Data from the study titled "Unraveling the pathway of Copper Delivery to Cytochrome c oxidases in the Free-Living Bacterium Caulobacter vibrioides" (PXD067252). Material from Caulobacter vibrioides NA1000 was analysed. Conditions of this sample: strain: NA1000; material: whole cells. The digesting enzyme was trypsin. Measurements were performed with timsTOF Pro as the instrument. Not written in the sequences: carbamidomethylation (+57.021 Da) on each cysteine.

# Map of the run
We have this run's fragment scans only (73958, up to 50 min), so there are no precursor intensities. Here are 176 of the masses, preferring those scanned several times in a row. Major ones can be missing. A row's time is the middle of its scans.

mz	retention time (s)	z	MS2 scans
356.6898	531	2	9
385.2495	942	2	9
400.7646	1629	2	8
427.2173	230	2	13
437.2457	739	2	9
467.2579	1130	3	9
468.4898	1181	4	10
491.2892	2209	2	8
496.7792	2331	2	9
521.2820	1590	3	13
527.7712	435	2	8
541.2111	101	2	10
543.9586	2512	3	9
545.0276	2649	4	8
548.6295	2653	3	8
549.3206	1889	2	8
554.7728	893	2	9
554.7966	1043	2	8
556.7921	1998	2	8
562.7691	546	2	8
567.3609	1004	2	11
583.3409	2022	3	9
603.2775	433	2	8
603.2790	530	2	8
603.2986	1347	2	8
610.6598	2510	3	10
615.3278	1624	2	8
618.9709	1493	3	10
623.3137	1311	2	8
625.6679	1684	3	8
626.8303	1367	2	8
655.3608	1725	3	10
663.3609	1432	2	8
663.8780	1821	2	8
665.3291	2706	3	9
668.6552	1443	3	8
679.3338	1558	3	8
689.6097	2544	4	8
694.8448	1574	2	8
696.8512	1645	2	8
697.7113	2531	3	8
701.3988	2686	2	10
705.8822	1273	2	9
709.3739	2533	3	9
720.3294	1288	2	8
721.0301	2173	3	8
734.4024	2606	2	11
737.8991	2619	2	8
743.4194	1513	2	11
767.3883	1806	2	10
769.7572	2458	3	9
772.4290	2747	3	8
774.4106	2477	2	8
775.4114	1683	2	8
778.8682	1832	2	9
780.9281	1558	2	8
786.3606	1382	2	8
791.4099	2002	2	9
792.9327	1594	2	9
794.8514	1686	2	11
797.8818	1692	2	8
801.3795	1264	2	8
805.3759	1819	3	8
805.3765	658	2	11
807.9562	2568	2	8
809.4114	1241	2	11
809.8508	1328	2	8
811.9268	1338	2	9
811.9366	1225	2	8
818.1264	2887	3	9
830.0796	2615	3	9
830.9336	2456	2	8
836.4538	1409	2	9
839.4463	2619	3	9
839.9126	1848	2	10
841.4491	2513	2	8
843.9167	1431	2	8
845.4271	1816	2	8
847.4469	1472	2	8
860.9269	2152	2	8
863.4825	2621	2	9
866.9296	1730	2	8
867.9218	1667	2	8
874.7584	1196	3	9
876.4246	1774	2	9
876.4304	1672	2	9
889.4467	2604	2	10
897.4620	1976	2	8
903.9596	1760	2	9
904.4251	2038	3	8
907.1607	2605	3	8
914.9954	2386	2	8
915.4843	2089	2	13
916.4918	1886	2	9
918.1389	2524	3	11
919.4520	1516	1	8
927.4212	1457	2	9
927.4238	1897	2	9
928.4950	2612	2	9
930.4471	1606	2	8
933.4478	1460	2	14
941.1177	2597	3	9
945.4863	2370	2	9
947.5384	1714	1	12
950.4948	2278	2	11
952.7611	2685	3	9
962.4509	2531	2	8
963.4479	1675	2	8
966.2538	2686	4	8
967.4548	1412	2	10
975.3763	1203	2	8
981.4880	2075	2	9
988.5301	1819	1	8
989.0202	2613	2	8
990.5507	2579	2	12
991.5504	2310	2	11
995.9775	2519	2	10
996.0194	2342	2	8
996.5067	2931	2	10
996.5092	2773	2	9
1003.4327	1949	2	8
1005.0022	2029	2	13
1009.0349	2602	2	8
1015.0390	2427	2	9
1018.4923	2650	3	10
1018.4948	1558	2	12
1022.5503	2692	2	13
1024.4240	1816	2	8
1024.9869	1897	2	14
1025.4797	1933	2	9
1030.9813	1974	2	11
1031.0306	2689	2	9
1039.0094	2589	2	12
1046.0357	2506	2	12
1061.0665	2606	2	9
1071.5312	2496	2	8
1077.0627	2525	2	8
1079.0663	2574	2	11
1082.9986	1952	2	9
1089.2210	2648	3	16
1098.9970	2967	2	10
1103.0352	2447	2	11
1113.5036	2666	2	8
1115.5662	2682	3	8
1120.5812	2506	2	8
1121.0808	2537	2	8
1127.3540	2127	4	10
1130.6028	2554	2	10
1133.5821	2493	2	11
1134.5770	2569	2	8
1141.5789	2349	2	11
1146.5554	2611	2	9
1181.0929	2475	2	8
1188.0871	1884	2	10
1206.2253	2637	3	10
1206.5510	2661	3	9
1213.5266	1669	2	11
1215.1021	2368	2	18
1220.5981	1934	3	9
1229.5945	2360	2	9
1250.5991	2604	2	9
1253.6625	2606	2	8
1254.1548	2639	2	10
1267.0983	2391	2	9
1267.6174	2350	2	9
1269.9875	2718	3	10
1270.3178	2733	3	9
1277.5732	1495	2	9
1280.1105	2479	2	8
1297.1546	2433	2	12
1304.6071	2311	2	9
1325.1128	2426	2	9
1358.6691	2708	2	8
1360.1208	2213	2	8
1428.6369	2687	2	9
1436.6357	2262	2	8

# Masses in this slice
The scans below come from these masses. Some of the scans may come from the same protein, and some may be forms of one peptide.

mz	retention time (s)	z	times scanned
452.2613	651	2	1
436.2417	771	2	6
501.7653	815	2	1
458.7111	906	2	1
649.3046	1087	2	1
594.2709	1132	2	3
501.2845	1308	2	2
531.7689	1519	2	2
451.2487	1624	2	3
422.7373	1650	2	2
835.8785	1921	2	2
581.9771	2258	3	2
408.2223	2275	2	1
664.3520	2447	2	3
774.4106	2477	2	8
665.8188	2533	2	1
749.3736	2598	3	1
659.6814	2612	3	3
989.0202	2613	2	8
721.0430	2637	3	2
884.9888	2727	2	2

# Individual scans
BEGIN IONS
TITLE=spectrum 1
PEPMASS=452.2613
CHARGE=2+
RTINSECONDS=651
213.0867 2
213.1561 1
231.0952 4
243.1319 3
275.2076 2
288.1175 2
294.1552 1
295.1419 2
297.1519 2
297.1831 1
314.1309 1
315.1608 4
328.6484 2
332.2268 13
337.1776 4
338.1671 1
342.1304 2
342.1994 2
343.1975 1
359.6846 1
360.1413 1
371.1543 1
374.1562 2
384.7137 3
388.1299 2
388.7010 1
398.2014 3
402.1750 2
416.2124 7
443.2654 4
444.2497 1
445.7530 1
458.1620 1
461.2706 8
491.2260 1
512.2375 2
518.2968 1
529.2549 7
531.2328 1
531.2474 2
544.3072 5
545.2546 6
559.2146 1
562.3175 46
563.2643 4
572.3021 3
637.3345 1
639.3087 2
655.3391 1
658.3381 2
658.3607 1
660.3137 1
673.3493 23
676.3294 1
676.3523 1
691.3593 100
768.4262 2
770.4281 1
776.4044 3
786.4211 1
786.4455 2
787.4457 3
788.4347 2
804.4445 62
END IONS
Best hit: VLETEGKK
Est. probability: 99%
From: Isoleucine--tRNA ligase (ileS, Q9AAA5)
Ions assigned:
  213.0867 internal ET-H2O
  213.1561 b2
  231.0952 internal ET
  243.1319 internal LE
  275.2076 y2
  288.1175 internal TEG
  332.2268 y3
  337.1776 y6-H2O^2+
  342.1304 internal ETE-H2O
  342.1994 b3
  360.1413 internal ETE
  416.2124 internal TEGK
  443.2654 y4-H2O
  444.2497 y4-NH3
  461.2706 y4
  544.3072 y5-H2O
  562.3175 y5
  572.3021 b5
  673.3493 y6-H2O
  691.3593 y6
  786.4455 y7-H2O
  804.4445 y7

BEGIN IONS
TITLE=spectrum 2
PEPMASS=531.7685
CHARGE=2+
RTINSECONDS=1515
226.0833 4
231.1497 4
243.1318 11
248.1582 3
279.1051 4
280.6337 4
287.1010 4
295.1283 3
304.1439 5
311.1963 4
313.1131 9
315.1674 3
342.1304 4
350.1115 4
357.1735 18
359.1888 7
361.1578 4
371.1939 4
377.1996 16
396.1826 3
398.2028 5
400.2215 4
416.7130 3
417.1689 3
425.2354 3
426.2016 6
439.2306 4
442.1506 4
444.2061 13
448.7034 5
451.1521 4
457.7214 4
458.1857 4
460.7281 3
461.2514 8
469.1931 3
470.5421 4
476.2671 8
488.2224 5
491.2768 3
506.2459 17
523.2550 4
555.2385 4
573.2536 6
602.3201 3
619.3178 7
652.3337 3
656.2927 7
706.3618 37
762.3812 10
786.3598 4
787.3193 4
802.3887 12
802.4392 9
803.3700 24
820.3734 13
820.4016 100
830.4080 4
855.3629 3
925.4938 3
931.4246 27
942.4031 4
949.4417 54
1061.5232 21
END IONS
Best hit: LENSLEETK
Est. probability: 99%
From: Keratin, type I cytoskeletal 16 (KRT16, P08779, Homo sapiens) (or a close relative), a common contaminant
Ions assigned:
  243.1318 b2
  248.1582 y2
  357.1735 b3
  359.1888 y3-H2O
  377.1996 y3
  444.2061 b4
  506.2459 y4
  523.2550 prec-NH3^2+
  619.3178 y5
  706.3618 y6
  802.3887 y7-H2O
  803.3700 y7-NH3
  820.4016 y7
  931.4246 y8-H2O
  949.4417 y8

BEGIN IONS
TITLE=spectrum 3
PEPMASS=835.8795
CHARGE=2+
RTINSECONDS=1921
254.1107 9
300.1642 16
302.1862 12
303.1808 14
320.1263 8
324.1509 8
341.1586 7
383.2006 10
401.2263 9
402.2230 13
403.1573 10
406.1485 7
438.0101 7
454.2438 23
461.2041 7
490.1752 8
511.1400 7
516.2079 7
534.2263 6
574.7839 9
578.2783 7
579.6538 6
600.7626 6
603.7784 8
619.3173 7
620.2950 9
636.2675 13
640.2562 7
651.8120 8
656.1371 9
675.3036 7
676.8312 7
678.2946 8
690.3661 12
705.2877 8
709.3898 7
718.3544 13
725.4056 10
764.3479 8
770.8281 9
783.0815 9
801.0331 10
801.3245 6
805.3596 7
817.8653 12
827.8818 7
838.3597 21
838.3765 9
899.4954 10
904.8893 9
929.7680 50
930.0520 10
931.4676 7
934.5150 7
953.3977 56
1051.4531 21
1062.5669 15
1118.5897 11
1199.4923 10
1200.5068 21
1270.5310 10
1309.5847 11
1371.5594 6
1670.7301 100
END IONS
Best hit: LWTAM(ox)VDYQEDQR
Est. probability: 99%
From: Isoleucine--tRNA ligase (ileS, Q9AAA5)
Ions assigned:
  303.1808 y2
  320.1263 internal TAM(ox)
  383.2006 b3-H2O
  401.2263 b3
  454.2438 b4-H2O
  675.3036 y5
  690.3661 a6
  718.3544 b6
  770.8281 y12-NH3^2+
  838.3765 y6
  953.3977 y7
  1199.4923 y9
  1270.5310 y10
  1371.5594 y11

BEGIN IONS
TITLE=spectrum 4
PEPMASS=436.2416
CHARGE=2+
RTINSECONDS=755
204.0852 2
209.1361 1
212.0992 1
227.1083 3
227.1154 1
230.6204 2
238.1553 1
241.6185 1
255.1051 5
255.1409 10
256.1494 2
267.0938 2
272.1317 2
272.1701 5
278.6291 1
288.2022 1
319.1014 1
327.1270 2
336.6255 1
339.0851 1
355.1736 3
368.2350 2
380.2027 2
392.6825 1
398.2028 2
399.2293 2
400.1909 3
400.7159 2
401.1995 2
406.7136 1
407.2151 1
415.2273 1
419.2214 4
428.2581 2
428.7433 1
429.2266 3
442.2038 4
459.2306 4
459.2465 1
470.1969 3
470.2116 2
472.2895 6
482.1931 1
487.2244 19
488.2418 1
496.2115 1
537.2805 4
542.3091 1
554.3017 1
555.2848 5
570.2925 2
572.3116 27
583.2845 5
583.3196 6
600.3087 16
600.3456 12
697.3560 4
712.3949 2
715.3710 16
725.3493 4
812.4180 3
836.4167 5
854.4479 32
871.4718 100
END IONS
Best hit: RDQSIPR
Est. probability: 95%
From: Transcription termination/antitermination protein NusA (nusA, A0A0H3C3M7)
Ions assigned:
  255.1051 b2-NH3
  255.1409 y2-NH3
  272.1317 b2
  272.1701 y2
  368.2350 y3-NH3
  400.1909 b3
  459.2306 a4
  470.1969 b4-NH3
  472.2895 y4
  487.2244 b4
  572.3116 a5
  583.2845 b5-NH3
  583.3196 y5-NH3
  600.3087 b5
  600.3456 y5
  697.3560 b6
  715.3710 y6
  871.4718 prec

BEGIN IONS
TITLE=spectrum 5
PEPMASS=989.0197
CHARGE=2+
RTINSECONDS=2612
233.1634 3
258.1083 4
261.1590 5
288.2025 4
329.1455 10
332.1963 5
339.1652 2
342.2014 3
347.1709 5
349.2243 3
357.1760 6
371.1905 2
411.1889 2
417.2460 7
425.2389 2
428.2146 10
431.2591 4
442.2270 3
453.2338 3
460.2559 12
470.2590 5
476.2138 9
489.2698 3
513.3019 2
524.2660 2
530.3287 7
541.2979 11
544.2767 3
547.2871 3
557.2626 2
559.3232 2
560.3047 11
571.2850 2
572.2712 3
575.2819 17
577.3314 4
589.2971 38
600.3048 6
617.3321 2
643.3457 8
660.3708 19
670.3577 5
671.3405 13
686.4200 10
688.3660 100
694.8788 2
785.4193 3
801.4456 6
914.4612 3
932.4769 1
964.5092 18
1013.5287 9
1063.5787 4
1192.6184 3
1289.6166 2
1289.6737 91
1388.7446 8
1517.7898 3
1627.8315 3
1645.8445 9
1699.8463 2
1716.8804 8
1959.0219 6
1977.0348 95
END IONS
Best hit: LFAQEVPEVYDGVIEIR
Est. probability: 99%
From: Transcription termination/antitermination protein NusA (nusA, A0A0H3C3M7)
Ions assigned:
  233.1634 a2
  258.1083 internal QE
  261.1590 b2
  288.2025 y2
  329.1455 internal AQE
  332.1963 b3
  339.1652 internal QEV-H2O
  342.2014 internal VIE
  347.1709 internal FAQ
  357.1760 internal QEV
  417.2460 y3
  425.2389 internal VPEV
  428.2146 internal AQEV
  460.2559 b4
  476.2138 internal FAQE
  513.3019 y4-NH3
  530.3287 y4
  571.2850 b5-H2O
  572.2712 b5-NH3
  589.2971 b5
  660.3708 a6
  670.3577 b6-H2O
  671.3405 b6-NH3
  686.4200 y6
  688.3660 b6
  694.8788 y12^2+
  785.4193 b7
  801.4456 y7
  914.4612 b8
  932.4769 y16^2+
  964.5092 y8
  1013.5287 b9
  1063.5787 y9
  1192.6184 y10
  1289.6737 y11
  1388.7446 y12
  1517.7898 y13
  1627.8315 y14-H2O
  1645.8445 y14
  1699.8463 y15-NH3
  1716.8804 y15
  1977.0348 prec

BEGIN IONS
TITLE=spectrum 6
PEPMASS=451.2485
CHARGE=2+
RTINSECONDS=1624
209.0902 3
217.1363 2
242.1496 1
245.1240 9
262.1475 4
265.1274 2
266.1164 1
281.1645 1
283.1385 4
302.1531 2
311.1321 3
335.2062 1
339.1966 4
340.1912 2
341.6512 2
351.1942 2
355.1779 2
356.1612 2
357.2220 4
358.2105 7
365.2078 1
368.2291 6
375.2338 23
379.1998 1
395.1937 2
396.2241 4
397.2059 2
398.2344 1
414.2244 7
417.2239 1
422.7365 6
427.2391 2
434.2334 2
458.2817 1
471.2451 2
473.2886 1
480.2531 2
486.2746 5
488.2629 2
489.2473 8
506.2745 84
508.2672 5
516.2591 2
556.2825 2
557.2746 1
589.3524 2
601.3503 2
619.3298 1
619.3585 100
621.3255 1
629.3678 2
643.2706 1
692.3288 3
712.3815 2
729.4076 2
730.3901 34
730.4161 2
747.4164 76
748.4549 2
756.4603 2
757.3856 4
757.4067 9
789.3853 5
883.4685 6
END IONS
Best hit: GPQIMLSR
Est. probability: 99%
From: Transcription termination/antitermination protein NusA (nusA, A0A0H3C3M7)
Ions assigned:
  242.1496 internal QI
  245.1240 y2-NH3
  262.1475 y2
  265.1274 b3-H2O
  266.1164 b3-NH3
  283.1385 b3
  357.2220 y3-H2O
  358.2105 y3-NH3
  365.2078 y6-H2O^2+
  368.2291 a4
  375.2338 y3
  379.1998 b4-NH3
  396.2241 b4
  414.2244 y7-NH3^2+
  422.7365 y7^2+
  486.2746 internal QIML
  488.2629 y4-H2O
  489.2473 y4-NH3
  506.2745 y4
  601.3503 y5-H2O
  619.3585 y5
  729.4076 y6-H2O
  730.3901 y6-NH3
  747.4164 y6

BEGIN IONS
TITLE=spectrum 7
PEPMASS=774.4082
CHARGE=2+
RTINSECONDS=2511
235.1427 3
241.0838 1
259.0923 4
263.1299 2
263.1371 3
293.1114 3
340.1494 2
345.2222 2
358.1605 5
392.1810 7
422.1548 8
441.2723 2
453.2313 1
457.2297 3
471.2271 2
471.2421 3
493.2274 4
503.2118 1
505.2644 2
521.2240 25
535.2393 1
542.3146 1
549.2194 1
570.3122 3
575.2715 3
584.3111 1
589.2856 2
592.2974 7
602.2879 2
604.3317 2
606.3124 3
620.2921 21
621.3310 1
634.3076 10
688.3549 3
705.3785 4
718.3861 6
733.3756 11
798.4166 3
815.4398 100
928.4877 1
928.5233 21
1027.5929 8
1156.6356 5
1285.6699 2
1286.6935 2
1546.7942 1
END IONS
Best hit: VYEEVLPPFEIGR
Est. probability: 99%
From: Transcription termination/antitermination protein NusA (nusA, A0A0H3C3M7)
Ions assigned:
  235.1427 a2
  241.0838 internal EE-H2O
  259.0923 internal EE
  263.1371 b2
  293.1114 internal YE
  340.1494 internal EEV-H2O
  345.2222 y3
  358.1605 internal EEV
  392.1810 b3
  422.1548 internal YEE
  471.2421 internal EEVL
  493.2274 a4
  503.2118 b4-H2O
  521.2240 b4
  570.3122 y10-NH3^2+
  584.3111 internal PPFEI
  592.2974 a5
  620.2921 b5
  621.3310 y5
  705.3785 a6
  718.3861 y6
  733.3756 b6
  798.4166 y7-NH3
  815.4398 y7
  928.5233 y8
  1027.5929 y9
  1156.6356 y10
  1285.6699 y11

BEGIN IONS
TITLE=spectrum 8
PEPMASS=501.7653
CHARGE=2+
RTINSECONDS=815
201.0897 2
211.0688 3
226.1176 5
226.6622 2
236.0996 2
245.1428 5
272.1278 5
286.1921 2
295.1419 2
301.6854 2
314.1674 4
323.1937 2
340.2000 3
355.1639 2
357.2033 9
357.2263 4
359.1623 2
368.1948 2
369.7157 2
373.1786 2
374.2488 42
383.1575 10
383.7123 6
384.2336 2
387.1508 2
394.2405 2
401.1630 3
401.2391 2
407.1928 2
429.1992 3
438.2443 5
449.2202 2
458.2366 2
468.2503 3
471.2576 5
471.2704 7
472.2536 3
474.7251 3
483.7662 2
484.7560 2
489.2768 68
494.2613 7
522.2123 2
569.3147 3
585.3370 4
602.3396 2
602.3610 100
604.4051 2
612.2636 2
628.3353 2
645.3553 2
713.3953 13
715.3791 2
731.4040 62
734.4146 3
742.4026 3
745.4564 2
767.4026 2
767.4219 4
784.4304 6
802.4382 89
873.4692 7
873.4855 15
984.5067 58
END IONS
Best hit: EAAELDAKR
Est. probability: 99%
From: Transcription termination/antitermination protein NusA (nusA, A0A0H3C3M7)
Ions assigned:
  201.0897 b2
  245.1428 y4^2+
  272.1278 b3
  286.1921 y2-NH3
  301.6854 y5^2+
  357.2033 y6-H2O^2+
  357.2263 y3-NH3
  374.2488 y3
  383.1575 b4-H2O
  401.1630 b4
  429.1992 internal AELD
  471.2704 y4-H2O
  472.2536 y4-NH3
  489.2768 y4
  585.3370 y5-NH3
  602.3610 y5
  713.3953 y6-H2O
  731.4040 y6
  784.4304 y7-H2O
  802.4382 y7
  873.4855 y8

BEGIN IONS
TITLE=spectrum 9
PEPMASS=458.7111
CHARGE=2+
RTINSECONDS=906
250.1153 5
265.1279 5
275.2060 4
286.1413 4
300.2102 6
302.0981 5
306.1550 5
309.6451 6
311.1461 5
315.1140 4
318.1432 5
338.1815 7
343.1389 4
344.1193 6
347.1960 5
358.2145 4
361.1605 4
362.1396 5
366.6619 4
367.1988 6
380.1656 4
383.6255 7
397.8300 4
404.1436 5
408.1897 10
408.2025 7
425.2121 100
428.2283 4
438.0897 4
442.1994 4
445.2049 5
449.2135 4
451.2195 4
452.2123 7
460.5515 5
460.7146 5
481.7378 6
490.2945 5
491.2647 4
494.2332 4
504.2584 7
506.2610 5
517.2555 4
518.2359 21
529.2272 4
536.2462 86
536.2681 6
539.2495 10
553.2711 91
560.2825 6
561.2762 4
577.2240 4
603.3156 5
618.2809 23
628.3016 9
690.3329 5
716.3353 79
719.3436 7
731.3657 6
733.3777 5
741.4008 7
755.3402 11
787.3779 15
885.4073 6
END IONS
Best hit: EAYQSYR
Est. probability: 99%
From: Isoleucine--tRNA ligase (ileS, Q9AAA5)
Ions assigned:
  338.1815 y2
  408.1897 y3-NH3
  425.2121 y3
  536.2462 y4-NH3
  553.2711 y4
  716.3353 y5
  787.3779 y6

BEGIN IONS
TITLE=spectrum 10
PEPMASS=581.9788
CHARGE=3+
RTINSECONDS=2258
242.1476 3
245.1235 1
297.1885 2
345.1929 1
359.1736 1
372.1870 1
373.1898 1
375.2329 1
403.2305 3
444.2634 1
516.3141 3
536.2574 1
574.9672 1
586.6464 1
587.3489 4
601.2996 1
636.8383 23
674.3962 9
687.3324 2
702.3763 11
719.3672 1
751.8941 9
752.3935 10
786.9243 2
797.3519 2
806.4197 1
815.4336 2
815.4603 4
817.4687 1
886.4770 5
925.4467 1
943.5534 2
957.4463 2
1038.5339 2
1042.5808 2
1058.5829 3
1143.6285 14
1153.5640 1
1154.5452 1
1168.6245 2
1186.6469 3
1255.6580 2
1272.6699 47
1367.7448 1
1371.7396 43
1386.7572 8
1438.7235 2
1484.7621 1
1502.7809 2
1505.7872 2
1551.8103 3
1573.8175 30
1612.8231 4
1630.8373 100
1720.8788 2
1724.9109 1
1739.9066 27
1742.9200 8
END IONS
Best hit: IGAMVETRPDWLISR
Est. probability: 99%
From: Isoleucine--tRNA ligase (ileS, Q9AAA5)
Ions assigned:
  242.1476 b3
  245.1235 y2-NH3
  345.1929 a4
  359.1736 internal GAMV
  373.1898 b4
  375.2329 y3
  601.2996 b6
  636.8383 y10^2+
  674.3962 y5
  751.8941 y12^2+
  752.3935 y12^2+ M+1
  886.4770 y7
  1042.5808 y8
  1143.6285 y9
  1272.6699 y10
  1371.7396 y11
  1484.7621 y12-H2O
  1502.7809 y12
  1551.8103 b14-H2O
  1573.8175 y13
  1612.8231 y14-H2O
  1630.8373 y14

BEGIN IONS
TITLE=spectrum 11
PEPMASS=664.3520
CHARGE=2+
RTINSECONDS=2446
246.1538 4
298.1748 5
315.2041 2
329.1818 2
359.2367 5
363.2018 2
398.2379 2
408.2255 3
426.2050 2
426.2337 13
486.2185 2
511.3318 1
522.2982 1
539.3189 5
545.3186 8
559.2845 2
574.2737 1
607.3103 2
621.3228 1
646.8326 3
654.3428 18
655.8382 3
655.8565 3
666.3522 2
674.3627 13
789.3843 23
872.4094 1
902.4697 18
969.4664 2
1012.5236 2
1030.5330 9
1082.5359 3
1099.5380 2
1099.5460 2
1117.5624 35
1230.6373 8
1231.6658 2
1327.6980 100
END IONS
Best hit: PLSQLDEWLAR
Est. probability: 99%
From: Nitropropane dioxygenase/trans-enoyl-CoA reductase family protein (CCNA_02457, A0A0H3CC55)
Ions assigned:
  246.1538 y2
  298.1748 b3
  329.1818 internal LSQ
  359.2367 y3
  398.2379 a4
  408.2255 b4-H2O
  426.2337 b4
  486.2185 internal QLDE
  522.2982 b5-NH3
  539.3189 b5
  545.3186 y4
  559.2845 y9^2+
  607.3103 y10-NH3^2+
  654.3428 b6
  655.8382 prec-NH3^2+
  674.3627 y5
  789.3843 y6
  902.4697 y7
  969.4664 b8
  1012.5236 y8-H2O
  1030.5330 y8
  1082.5359 b9
  1099.5460 y9-H2O
  1117.5624 y9
  1230.6373 y10
  1327.6980 prec

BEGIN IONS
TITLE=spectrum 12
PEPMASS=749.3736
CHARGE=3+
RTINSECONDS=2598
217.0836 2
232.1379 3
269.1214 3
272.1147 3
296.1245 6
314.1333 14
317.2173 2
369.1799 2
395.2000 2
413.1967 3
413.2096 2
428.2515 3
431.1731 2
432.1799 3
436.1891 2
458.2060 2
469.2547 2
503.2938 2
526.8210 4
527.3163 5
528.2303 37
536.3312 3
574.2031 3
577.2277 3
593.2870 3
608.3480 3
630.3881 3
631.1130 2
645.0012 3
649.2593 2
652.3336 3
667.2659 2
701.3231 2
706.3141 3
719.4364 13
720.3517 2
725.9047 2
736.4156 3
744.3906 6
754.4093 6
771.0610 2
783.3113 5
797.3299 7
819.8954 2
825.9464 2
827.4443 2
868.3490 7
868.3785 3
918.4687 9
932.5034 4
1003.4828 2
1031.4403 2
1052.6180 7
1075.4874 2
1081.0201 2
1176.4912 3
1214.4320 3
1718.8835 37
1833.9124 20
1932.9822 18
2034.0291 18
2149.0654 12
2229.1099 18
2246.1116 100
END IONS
Best hit: PDTVDPDGAYYPHVALFAGLK
Est. probability: 99%
From: Isoleucine--tRNA ligase (ileS, Q9AAA5)
Ions assigned:
  217.0836 internal DT
  296.1245 b3-H2O
  314.1333 b3
  317.2173 y3
  413.1967 b4
  431.1731 internal DTVD
  526.8210 y10^2+
  528.2303 b5
  608.3480 y11^2+
  645.0012 y18^3+
  719.4364 y7
  797.3299 b8
  868.3785 b9
  1031.4403 b10
  1052.6180 y10
  1176.4912 b11-H2O
  1718.8835 y16
  1833.9124 y17
  1932.9822 y18
  2034.0291 y19
  2149.0654 y20
  2246.1116 prec

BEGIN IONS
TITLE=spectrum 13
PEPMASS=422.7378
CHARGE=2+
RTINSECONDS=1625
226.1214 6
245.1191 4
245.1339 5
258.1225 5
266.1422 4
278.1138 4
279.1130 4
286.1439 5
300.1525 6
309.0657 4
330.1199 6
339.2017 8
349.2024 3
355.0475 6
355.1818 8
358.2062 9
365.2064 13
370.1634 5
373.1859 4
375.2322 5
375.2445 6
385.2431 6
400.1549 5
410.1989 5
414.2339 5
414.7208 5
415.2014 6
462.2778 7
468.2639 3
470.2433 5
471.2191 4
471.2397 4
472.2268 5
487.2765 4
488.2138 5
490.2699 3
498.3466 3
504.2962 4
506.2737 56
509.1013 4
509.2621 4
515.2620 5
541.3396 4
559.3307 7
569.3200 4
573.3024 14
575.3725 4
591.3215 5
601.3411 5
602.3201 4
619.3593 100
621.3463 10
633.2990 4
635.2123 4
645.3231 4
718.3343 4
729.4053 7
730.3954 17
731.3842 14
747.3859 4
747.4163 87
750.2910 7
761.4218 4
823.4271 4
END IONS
Compared with scan 6, the neutral mass is about 57.02 Da lighter. The peaks in common include that scan's y3, y4, y5 and y6. Shifted by that mass: scan 6's b3 to 226.1214 (b2 here), b4 to 339.2017 (b3 here).
Best hit: PQIMLSR
Est. probability: 95%
From: Transcription termination/antitermination protein NusA (nusA, A0A0H3C3M7)
Ions assigned:
  226.1214 b2
  339.2017 b3
  358.2062 y3-NH3
  365.2064 y6-H2O^2+
  375.2322 y3
  470.2433 b4
  506.2737 y4
  601.3411 y5-H2O
  619.3593 y5
  729.4053 y6-H2O
  730.3954 y6-NH3
  747.4163 y6

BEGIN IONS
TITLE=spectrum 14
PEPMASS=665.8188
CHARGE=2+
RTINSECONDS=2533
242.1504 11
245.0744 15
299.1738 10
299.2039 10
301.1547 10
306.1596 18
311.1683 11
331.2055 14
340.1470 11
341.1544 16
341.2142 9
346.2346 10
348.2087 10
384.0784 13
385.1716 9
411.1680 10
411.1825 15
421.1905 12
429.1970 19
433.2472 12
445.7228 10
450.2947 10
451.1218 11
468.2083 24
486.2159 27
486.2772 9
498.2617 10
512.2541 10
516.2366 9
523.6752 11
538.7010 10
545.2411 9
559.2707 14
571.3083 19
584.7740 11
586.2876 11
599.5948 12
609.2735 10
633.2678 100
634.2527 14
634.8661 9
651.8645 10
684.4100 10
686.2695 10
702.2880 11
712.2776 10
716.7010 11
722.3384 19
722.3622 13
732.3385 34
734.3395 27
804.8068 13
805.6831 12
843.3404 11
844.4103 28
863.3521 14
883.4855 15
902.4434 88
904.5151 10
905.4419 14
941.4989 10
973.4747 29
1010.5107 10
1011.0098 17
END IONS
Best hit: EDLAGLVPDDMR
Est. probability: 99%
From: Transcription termination/antitermination protein NusA (nusA, A0A0H3C3M7)
Ions assigned:
  242.1504 internal LAG
  245.0744 b2
  306.1596 y2
  340.1470 b3-H2O
  411.1825 b4-H2O
  421.1905 y3
  429.1970 b4
  468.2083 b5-H2O
  486.2159 b5
  633.2678 y5
  732.3385 y6
  902.4434 y8
  973.4747 y9

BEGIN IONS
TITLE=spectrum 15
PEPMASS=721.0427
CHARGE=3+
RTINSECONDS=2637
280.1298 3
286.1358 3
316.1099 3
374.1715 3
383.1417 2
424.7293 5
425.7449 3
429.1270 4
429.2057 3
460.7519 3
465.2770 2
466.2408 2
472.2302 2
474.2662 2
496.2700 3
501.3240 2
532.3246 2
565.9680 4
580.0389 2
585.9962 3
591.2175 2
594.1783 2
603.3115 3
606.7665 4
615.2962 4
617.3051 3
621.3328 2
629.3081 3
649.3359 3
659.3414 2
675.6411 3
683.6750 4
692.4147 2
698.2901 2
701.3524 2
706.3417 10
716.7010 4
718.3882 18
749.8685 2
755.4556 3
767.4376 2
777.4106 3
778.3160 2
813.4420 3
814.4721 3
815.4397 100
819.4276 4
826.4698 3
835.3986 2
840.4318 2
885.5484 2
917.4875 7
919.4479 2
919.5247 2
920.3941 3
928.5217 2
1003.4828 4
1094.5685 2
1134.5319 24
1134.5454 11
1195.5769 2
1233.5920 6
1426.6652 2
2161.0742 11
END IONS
Compared with scan 7, this peptide measures about 613.30 Da heavier. Recurring here: scan 7's y5, y6, y7 and y8. Shifted by that mass: scan 7's b4 to 1134.5319 (b10 here), b5 to 1233.5920 (b11 here).
Best hit: DAEIGKVYEEVLPPFEIGR
Est. probability: 90%
From: Transcription termination/antitermination protein NusA (nusA, A0A0H3C3M7)
Ions assigned:
  316.1099 b3
  374.1715 internal PFE
  474.2662 y4
  617.3051 b11^2+
  621.3328 y5
  701.3524 y6-NH3
  718.3882 y6
  815.4397 y7
  928.5217 y8
  1134.5319 b10
  1233.5920 b11

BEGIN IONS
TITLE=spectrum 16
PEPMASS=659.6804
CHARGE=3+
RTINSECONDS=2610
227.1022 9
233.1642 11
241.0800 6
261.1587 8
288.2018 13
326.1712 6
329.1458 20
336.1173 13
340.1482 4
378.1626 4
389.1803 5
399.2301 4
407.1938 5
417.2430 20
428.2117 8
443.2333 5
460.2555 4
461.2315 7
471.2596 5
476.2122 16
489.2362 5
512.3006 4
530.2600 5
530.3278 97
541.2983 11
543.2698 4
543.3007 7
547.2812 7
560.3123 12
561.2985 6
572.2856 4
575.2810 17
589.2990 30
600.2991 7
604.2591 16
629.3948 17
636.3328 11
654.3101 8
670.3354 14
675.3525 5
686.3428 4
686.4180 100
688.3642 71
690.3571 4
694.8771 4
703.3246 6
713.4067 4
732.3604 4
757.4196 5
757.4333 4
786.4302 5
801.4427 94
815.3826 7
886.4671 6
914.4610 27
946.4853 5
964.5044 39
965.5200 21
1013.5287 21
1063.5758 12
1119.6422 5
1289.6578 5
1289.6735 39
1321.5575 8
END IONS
The same neutral mass as scan 5, at another charge and at about the same time. Shared peaks include that scan's y3, y4, y6, y7, y8, y9, y11 and y12^2+.
Best hit: LFAQEVPEVYDGVIEIR
Est. probability: 99%
From: Transcription termination/antitermination protein NusA (nusA, A0A0H3C3M7)
Ions assigned:
  227.1022 internal PE
  233.1642 a2
  261.1587 b2
  288.2018 y2
  326.1712 internal EVP
  329.1458 internal AQE
  336.1173 internal YDG
  378.1626 internal VYD
  399.2301 y3-H2O
  417.2430 y3
  428.2117 internal AQEV
  443.2333 b4-NH3
  460.2555 b4
  476.2122 internal FAQE
  489.2362 internal PEVY
  530.3278 y4
  561.2985 a5
  589.2990 b5
  604.2591 internal PEVYD
  629.3948 y5
  636.3328 y11-H2O^2+
  686.4180 y6
  688.3642 b6
  694.8771 y12^2+
  801.4427 y7
  886.4671 a8
  914.4610 b8
  946.4853 y8-H2O
  964.5044 y8
  1013.5287 b9
  1063.5758 y9
  1289.6735 y11

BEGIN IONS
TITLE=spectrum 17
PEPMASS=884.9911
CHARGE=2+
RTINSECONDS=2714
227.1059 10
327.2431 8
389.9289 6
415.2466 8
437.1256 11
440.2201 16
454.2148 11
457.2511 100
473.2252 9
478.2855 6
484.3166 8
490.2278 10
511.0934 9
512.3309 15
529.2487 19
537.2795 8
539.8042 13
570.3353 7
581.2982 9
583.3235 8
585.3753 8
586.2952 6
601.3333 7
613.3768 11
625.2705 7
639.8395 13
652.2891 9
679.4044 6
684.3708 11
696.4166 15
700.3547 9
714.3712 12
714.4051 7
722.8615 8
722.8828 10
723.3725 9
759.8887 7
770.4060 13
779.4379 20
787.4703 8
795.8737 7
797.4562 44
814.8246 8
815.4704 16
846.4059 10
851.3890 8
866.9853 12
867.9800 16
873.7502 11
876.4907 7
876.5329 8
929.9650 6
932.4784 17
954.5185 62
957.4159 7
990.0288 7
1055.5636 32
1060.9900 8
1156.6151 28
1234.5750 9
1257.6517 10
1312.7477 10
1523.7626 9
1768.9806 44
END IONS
Best hit: LVIWTTTPWTIPANR
Est. probability: 90%
From: Isoleucine--tRNA ligase (ileS, Q9AAA5)
Ions assigned:
  440.2201 y4-NH3
  457.2511 y4
  490.2278 internal WTTT
  512.3309 b4
  570.3353 y5
  585.3753 a5
  613.3768 b5
  696.4166 b6-H2O
  714.4051 b6
  770.4060 y13-NH3^2+
  787.4703 a7
  797.4562 b7-H2O
  815.4704 b7
  876.4907 prec-NH3^2+
  954.5185 y8
  1055.5636 y9
  1156.6151 y10
  1257.6517 y11
  1312.7477 b11
  1768.9806 prec

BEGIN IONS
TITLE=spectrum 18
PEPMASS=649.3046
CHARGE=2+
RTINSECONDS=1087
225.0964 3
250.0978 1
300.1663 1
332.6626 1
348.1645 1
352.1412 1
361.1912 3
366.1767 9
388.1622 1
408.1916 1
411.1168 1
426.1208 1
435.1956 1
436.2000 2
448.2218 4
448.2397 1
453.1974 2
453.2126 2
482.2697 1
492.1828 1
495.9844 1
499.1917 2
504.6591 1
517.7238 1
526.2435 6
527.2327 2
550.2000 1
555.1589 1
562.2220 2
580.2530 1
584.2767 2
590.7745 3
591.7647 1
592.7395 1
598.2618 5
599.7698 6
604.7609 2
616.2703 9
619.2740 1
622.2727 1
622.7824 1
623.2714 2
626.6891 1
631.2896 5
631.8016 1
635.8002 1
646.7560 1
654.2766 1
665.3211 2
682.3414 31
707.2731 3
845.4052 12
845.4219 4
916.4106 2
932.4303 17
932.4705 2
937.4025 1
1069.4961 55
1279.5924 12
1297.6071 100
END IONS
Best hit: VEHSYPHSWR
Est. probability: 99%
From: Isoleucine--tRNA ligase (ileS, Q9AAA5)
Ions assigned:
  225.0964 internal HS
  348.1645 b3-H2O
  361.1912 y2
  366.1767 b3
  388.1622 internal HSY
  435.1956 b4-H2O
  448.2218 y3
  453.2126 b4
  526.2435 y8-H2O^2+
  590.7745 y9-H2O^2+
  598.2618 b5-H2O
  599.7698 y9^2+
  616.2703 b5
  665.3211 y5-NH3
  682.3414 y5
  845.4052 y6
  932.4303 y7
  937.4025 b8
  1069.4961 y8
  1297.6071 prec

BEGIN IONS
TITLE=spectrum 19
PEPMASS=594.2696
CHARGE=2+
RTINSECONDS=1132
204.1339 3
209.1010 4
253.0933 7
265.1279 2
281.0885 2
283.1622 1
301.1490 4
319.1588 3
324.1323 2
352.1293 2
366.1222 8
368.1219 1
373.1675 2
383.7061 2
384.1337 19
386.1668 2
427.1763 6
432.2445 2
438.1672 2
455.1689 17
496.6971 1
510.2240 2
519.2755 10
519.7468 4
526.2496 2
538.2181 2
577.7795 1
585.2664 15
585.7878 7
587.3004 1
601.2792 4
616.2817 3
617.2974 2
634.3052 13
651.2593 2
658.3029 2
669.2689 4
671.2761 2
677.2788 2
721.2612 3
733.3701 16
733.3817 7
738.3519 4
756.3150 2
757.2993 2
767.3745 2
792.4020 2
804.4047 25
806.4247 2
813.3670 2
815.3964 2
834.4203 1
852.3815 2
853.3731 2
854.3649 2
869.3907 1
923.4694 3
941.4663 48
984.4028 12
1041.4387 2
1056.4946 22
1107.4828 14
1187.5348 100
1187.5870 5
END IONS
Best hit: MDHAVDSLDGK
Est. probability: 99%
From: Isoleucine--tRNA ligase (ileS, Q9AAA5)
Ions assigned:
  204.1339 y2
  209.1010 internal HA
  253.0933 internal DH
  301.1490 y3-H2O
  319.1588 y3
  324.1323 internal DHA
  366.1222 b3-H2O
  384.1337 b3
  427.1763 a4
  432.2445 y4
  455.1689 b4
  519.2755 y5
  519.7468 y10-H2O^2+
  585.2664 prec-H2O^2+
  634.3052 y6
  651.2593 b6-H2O
  669.2689 b6
  733.3701 y7
  804.4047 y8
  869.3907 b8
  923.4694 y9-H2O
  941.4663 y9
  984.4028 b9
  1041.4387 b10
  1056.4946 y10
  1187.5348 prec

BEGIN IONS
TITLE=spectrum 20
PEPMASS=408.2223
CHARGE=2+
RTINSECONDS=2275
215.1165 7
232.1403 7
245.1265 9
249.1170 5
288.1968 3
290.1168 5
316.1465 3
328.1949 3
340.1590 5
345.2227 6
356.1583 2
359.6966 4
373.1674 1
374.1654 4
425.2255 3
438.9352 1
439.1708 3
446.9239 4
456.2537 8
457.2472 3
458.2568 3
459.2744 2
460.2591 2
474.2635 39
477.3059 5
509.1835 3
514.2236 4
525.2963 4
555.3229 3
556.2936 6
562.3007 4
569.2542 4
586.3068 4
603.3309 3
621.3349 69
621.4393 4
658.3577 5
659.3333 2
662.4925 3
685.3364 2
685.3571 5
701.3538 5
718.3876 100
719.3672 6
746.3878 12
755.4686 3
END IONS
Against scan 7, this peptide measures about 732.37 Da lighter. Recurring here: scan 7's y3, y5 and y6.
Best hit: PPFEIGR
Est. probability: 99%
From: Transcription termination/antitermination protein NusA (nusA, A0A0H3C3M7)
Ions assigned:
  215.1165 y2-NH3
  232.1403 y2
  245.1265 internal PF
  328.1949 y3-NH3
  345.2227 y3
  359.6966 y6^2+
  456.2537 y4-H2O
  474.2635 y4
  621.3349 y5
  701.3538 y6-NH3
  718.3876 y6

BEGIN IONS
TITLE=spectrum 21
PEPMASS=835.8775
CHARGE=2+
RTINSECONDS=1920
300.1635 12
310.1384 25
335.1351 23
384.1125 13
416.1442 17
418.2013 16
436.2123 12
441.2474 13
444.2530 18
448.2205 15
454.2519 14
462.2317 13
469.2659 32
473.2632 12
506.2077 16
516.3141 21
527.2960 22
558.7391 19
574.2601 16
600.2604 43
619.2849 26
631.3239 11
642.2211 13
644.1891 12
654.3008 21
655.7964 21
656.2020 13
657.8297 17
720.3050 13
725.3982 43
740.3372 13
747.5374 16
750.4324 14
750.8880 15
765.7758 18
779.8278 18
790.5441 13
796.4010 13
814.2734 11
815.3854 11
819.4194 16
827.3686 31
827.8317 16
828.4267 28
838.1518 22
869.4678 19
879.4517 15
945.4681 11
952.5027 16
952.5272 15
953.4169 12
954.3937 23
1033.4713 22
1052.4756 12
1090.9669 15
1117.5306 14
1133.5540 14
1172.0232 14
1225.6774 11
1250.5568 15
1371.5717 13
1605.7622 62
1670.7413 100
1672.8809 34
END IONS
Best hit: LWTAM(ox)VDYQEDQR
Est. probability: 90%
From: Isoleucine--tRNA ligase (ileS, Q9AAA5)
Ions assigned:
  300.1635 b2
  418.2013 y3
  619.2849 b5
  827.3686 prec-NH3^2+
  1371.5717 y11
  1670.7413 prec

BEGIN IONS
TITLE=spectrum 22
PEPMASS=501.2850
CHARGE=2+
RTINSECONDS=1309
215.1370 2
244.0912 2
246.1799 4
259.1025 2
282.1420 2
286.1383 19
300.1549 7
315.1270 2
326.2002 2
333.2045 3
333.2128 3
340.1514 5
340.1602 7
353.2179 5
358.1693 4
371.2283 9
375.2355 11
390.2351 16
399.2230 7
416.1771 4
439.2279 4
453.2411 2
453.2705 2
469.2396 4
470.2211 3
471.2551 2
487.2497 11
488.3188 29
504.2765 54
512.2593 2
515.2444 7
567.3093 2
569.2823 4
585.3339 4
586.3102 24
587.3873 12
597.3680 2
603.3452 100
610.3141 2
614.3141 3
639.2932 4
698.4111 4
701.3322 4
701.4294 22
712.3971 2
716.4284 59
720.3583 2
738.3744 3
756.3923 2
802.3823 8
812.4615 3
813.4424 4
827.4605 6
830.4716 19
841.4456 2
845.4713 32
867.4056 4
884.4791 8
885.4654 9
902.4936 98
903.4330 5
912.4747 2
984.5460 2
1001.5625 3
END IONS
Best hit: VGEIVNGSVK
Est. probability: 99%
From: Transcription termination/antitermination protein NusA (nusA, A0A0H3C3M7)
Ions assigned:
  246.1799 y2
  259.1025 internal NGS
  282.1420 internal GEI-H2O
  286.1383 b3
  300.1549 internal GEI
  333.2128 y3
  358.1693 internal VNGS
  371.2283 a4
  390.2351 y4
  399.2230 b4
  487.2497 y5-NH3
  504.2765 y5
  585.3339 y6-H2O
  603.3452 y6
  716.4284 y7
  738.3744 b8-H2O
  756.3923 b8
  827.4605 y8-H2O
  845.4713 y8
  884.4791 y9-H2O
  885.4654 y9-NH3
  902.4936 y9
  1001.5625 prec
Likely co-fragmented peptide: TAENVIVTR, 2+, precursor 501.78. Ions: y3 375.2355, b4 416.1771, y4 488.3188, b5 515.2444, y5 587.3873, y6 701.4294, y7 830.4716

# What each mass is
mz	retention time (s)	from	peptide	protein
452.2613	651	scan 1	VLETEGKK	ileS
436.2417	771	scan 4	RDQSIPR	nusA
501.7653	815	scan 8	EAAELDAKR	nusA
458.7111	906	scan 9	EAYQSYR	ileS
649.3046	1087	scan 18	VEHSYPHSWR	ileS
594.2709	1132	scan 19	MDHAVDSLDGK	ileS
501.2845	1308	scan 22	VGEIVNGSVK	nusA
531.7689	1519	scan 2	LENSLEETK	KRT16 of Homo sapiens (or a close relative), a contaminant
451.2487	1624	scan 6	GPQIMLSR	nusA
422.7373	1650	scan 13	PQIMLSR	nusA
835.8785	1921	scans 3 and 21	LWTAM(ox)VDYQEDQR	ileS
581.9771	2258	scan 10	IGAMVETRPDWLISR	ileS
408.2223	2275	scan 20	PPFEIGR	nusA
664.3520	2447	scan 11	PLSQLDEWLAR	Nitropropane dioxygenase/trans-enoyl-CoA reductase family protein (A0A0H3CC55)
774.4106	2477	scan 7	VYEEVLPPFEIGR	nusA
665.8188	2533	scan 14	EDLAGLVPDDMR	nusA
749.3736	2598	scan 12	PDTVDPDGAYYPHVALFAGLK	ileS
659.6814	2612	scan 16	LFAQEVPEVYDGVIEIR	nusA
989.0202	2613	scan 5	LFAQEVPEVYDGVIEIR	nusA
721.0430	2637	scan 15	DAEIGKVYEEVLPPFEIGR	nusA
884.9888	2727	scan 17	LVIWTTTPWTIPANR	ileS

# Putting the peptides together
- Scans 1, 3, 9, 10, 12, 17, 18, 19 and 21: 8 peptides of Isoleucine--tRNA ligase (ileS, Q9AAA5). These scans cover residues 243-257, 378-406, 433-442, 459-469, 493-507, 667-679 and 741-747 of its 969 residues.
- Scans 4, 5, 6, 7, 8, 13, 14, 15, 16, 20 and 22: 10 peptides of Transcription termination/antitermination protein NusA (nusA, A0A0H3C3M7). These scans cover residues 96-114, 144-153, 173-179, 201-208, 217-233, 426-434 and 466-477 of its 548 residues.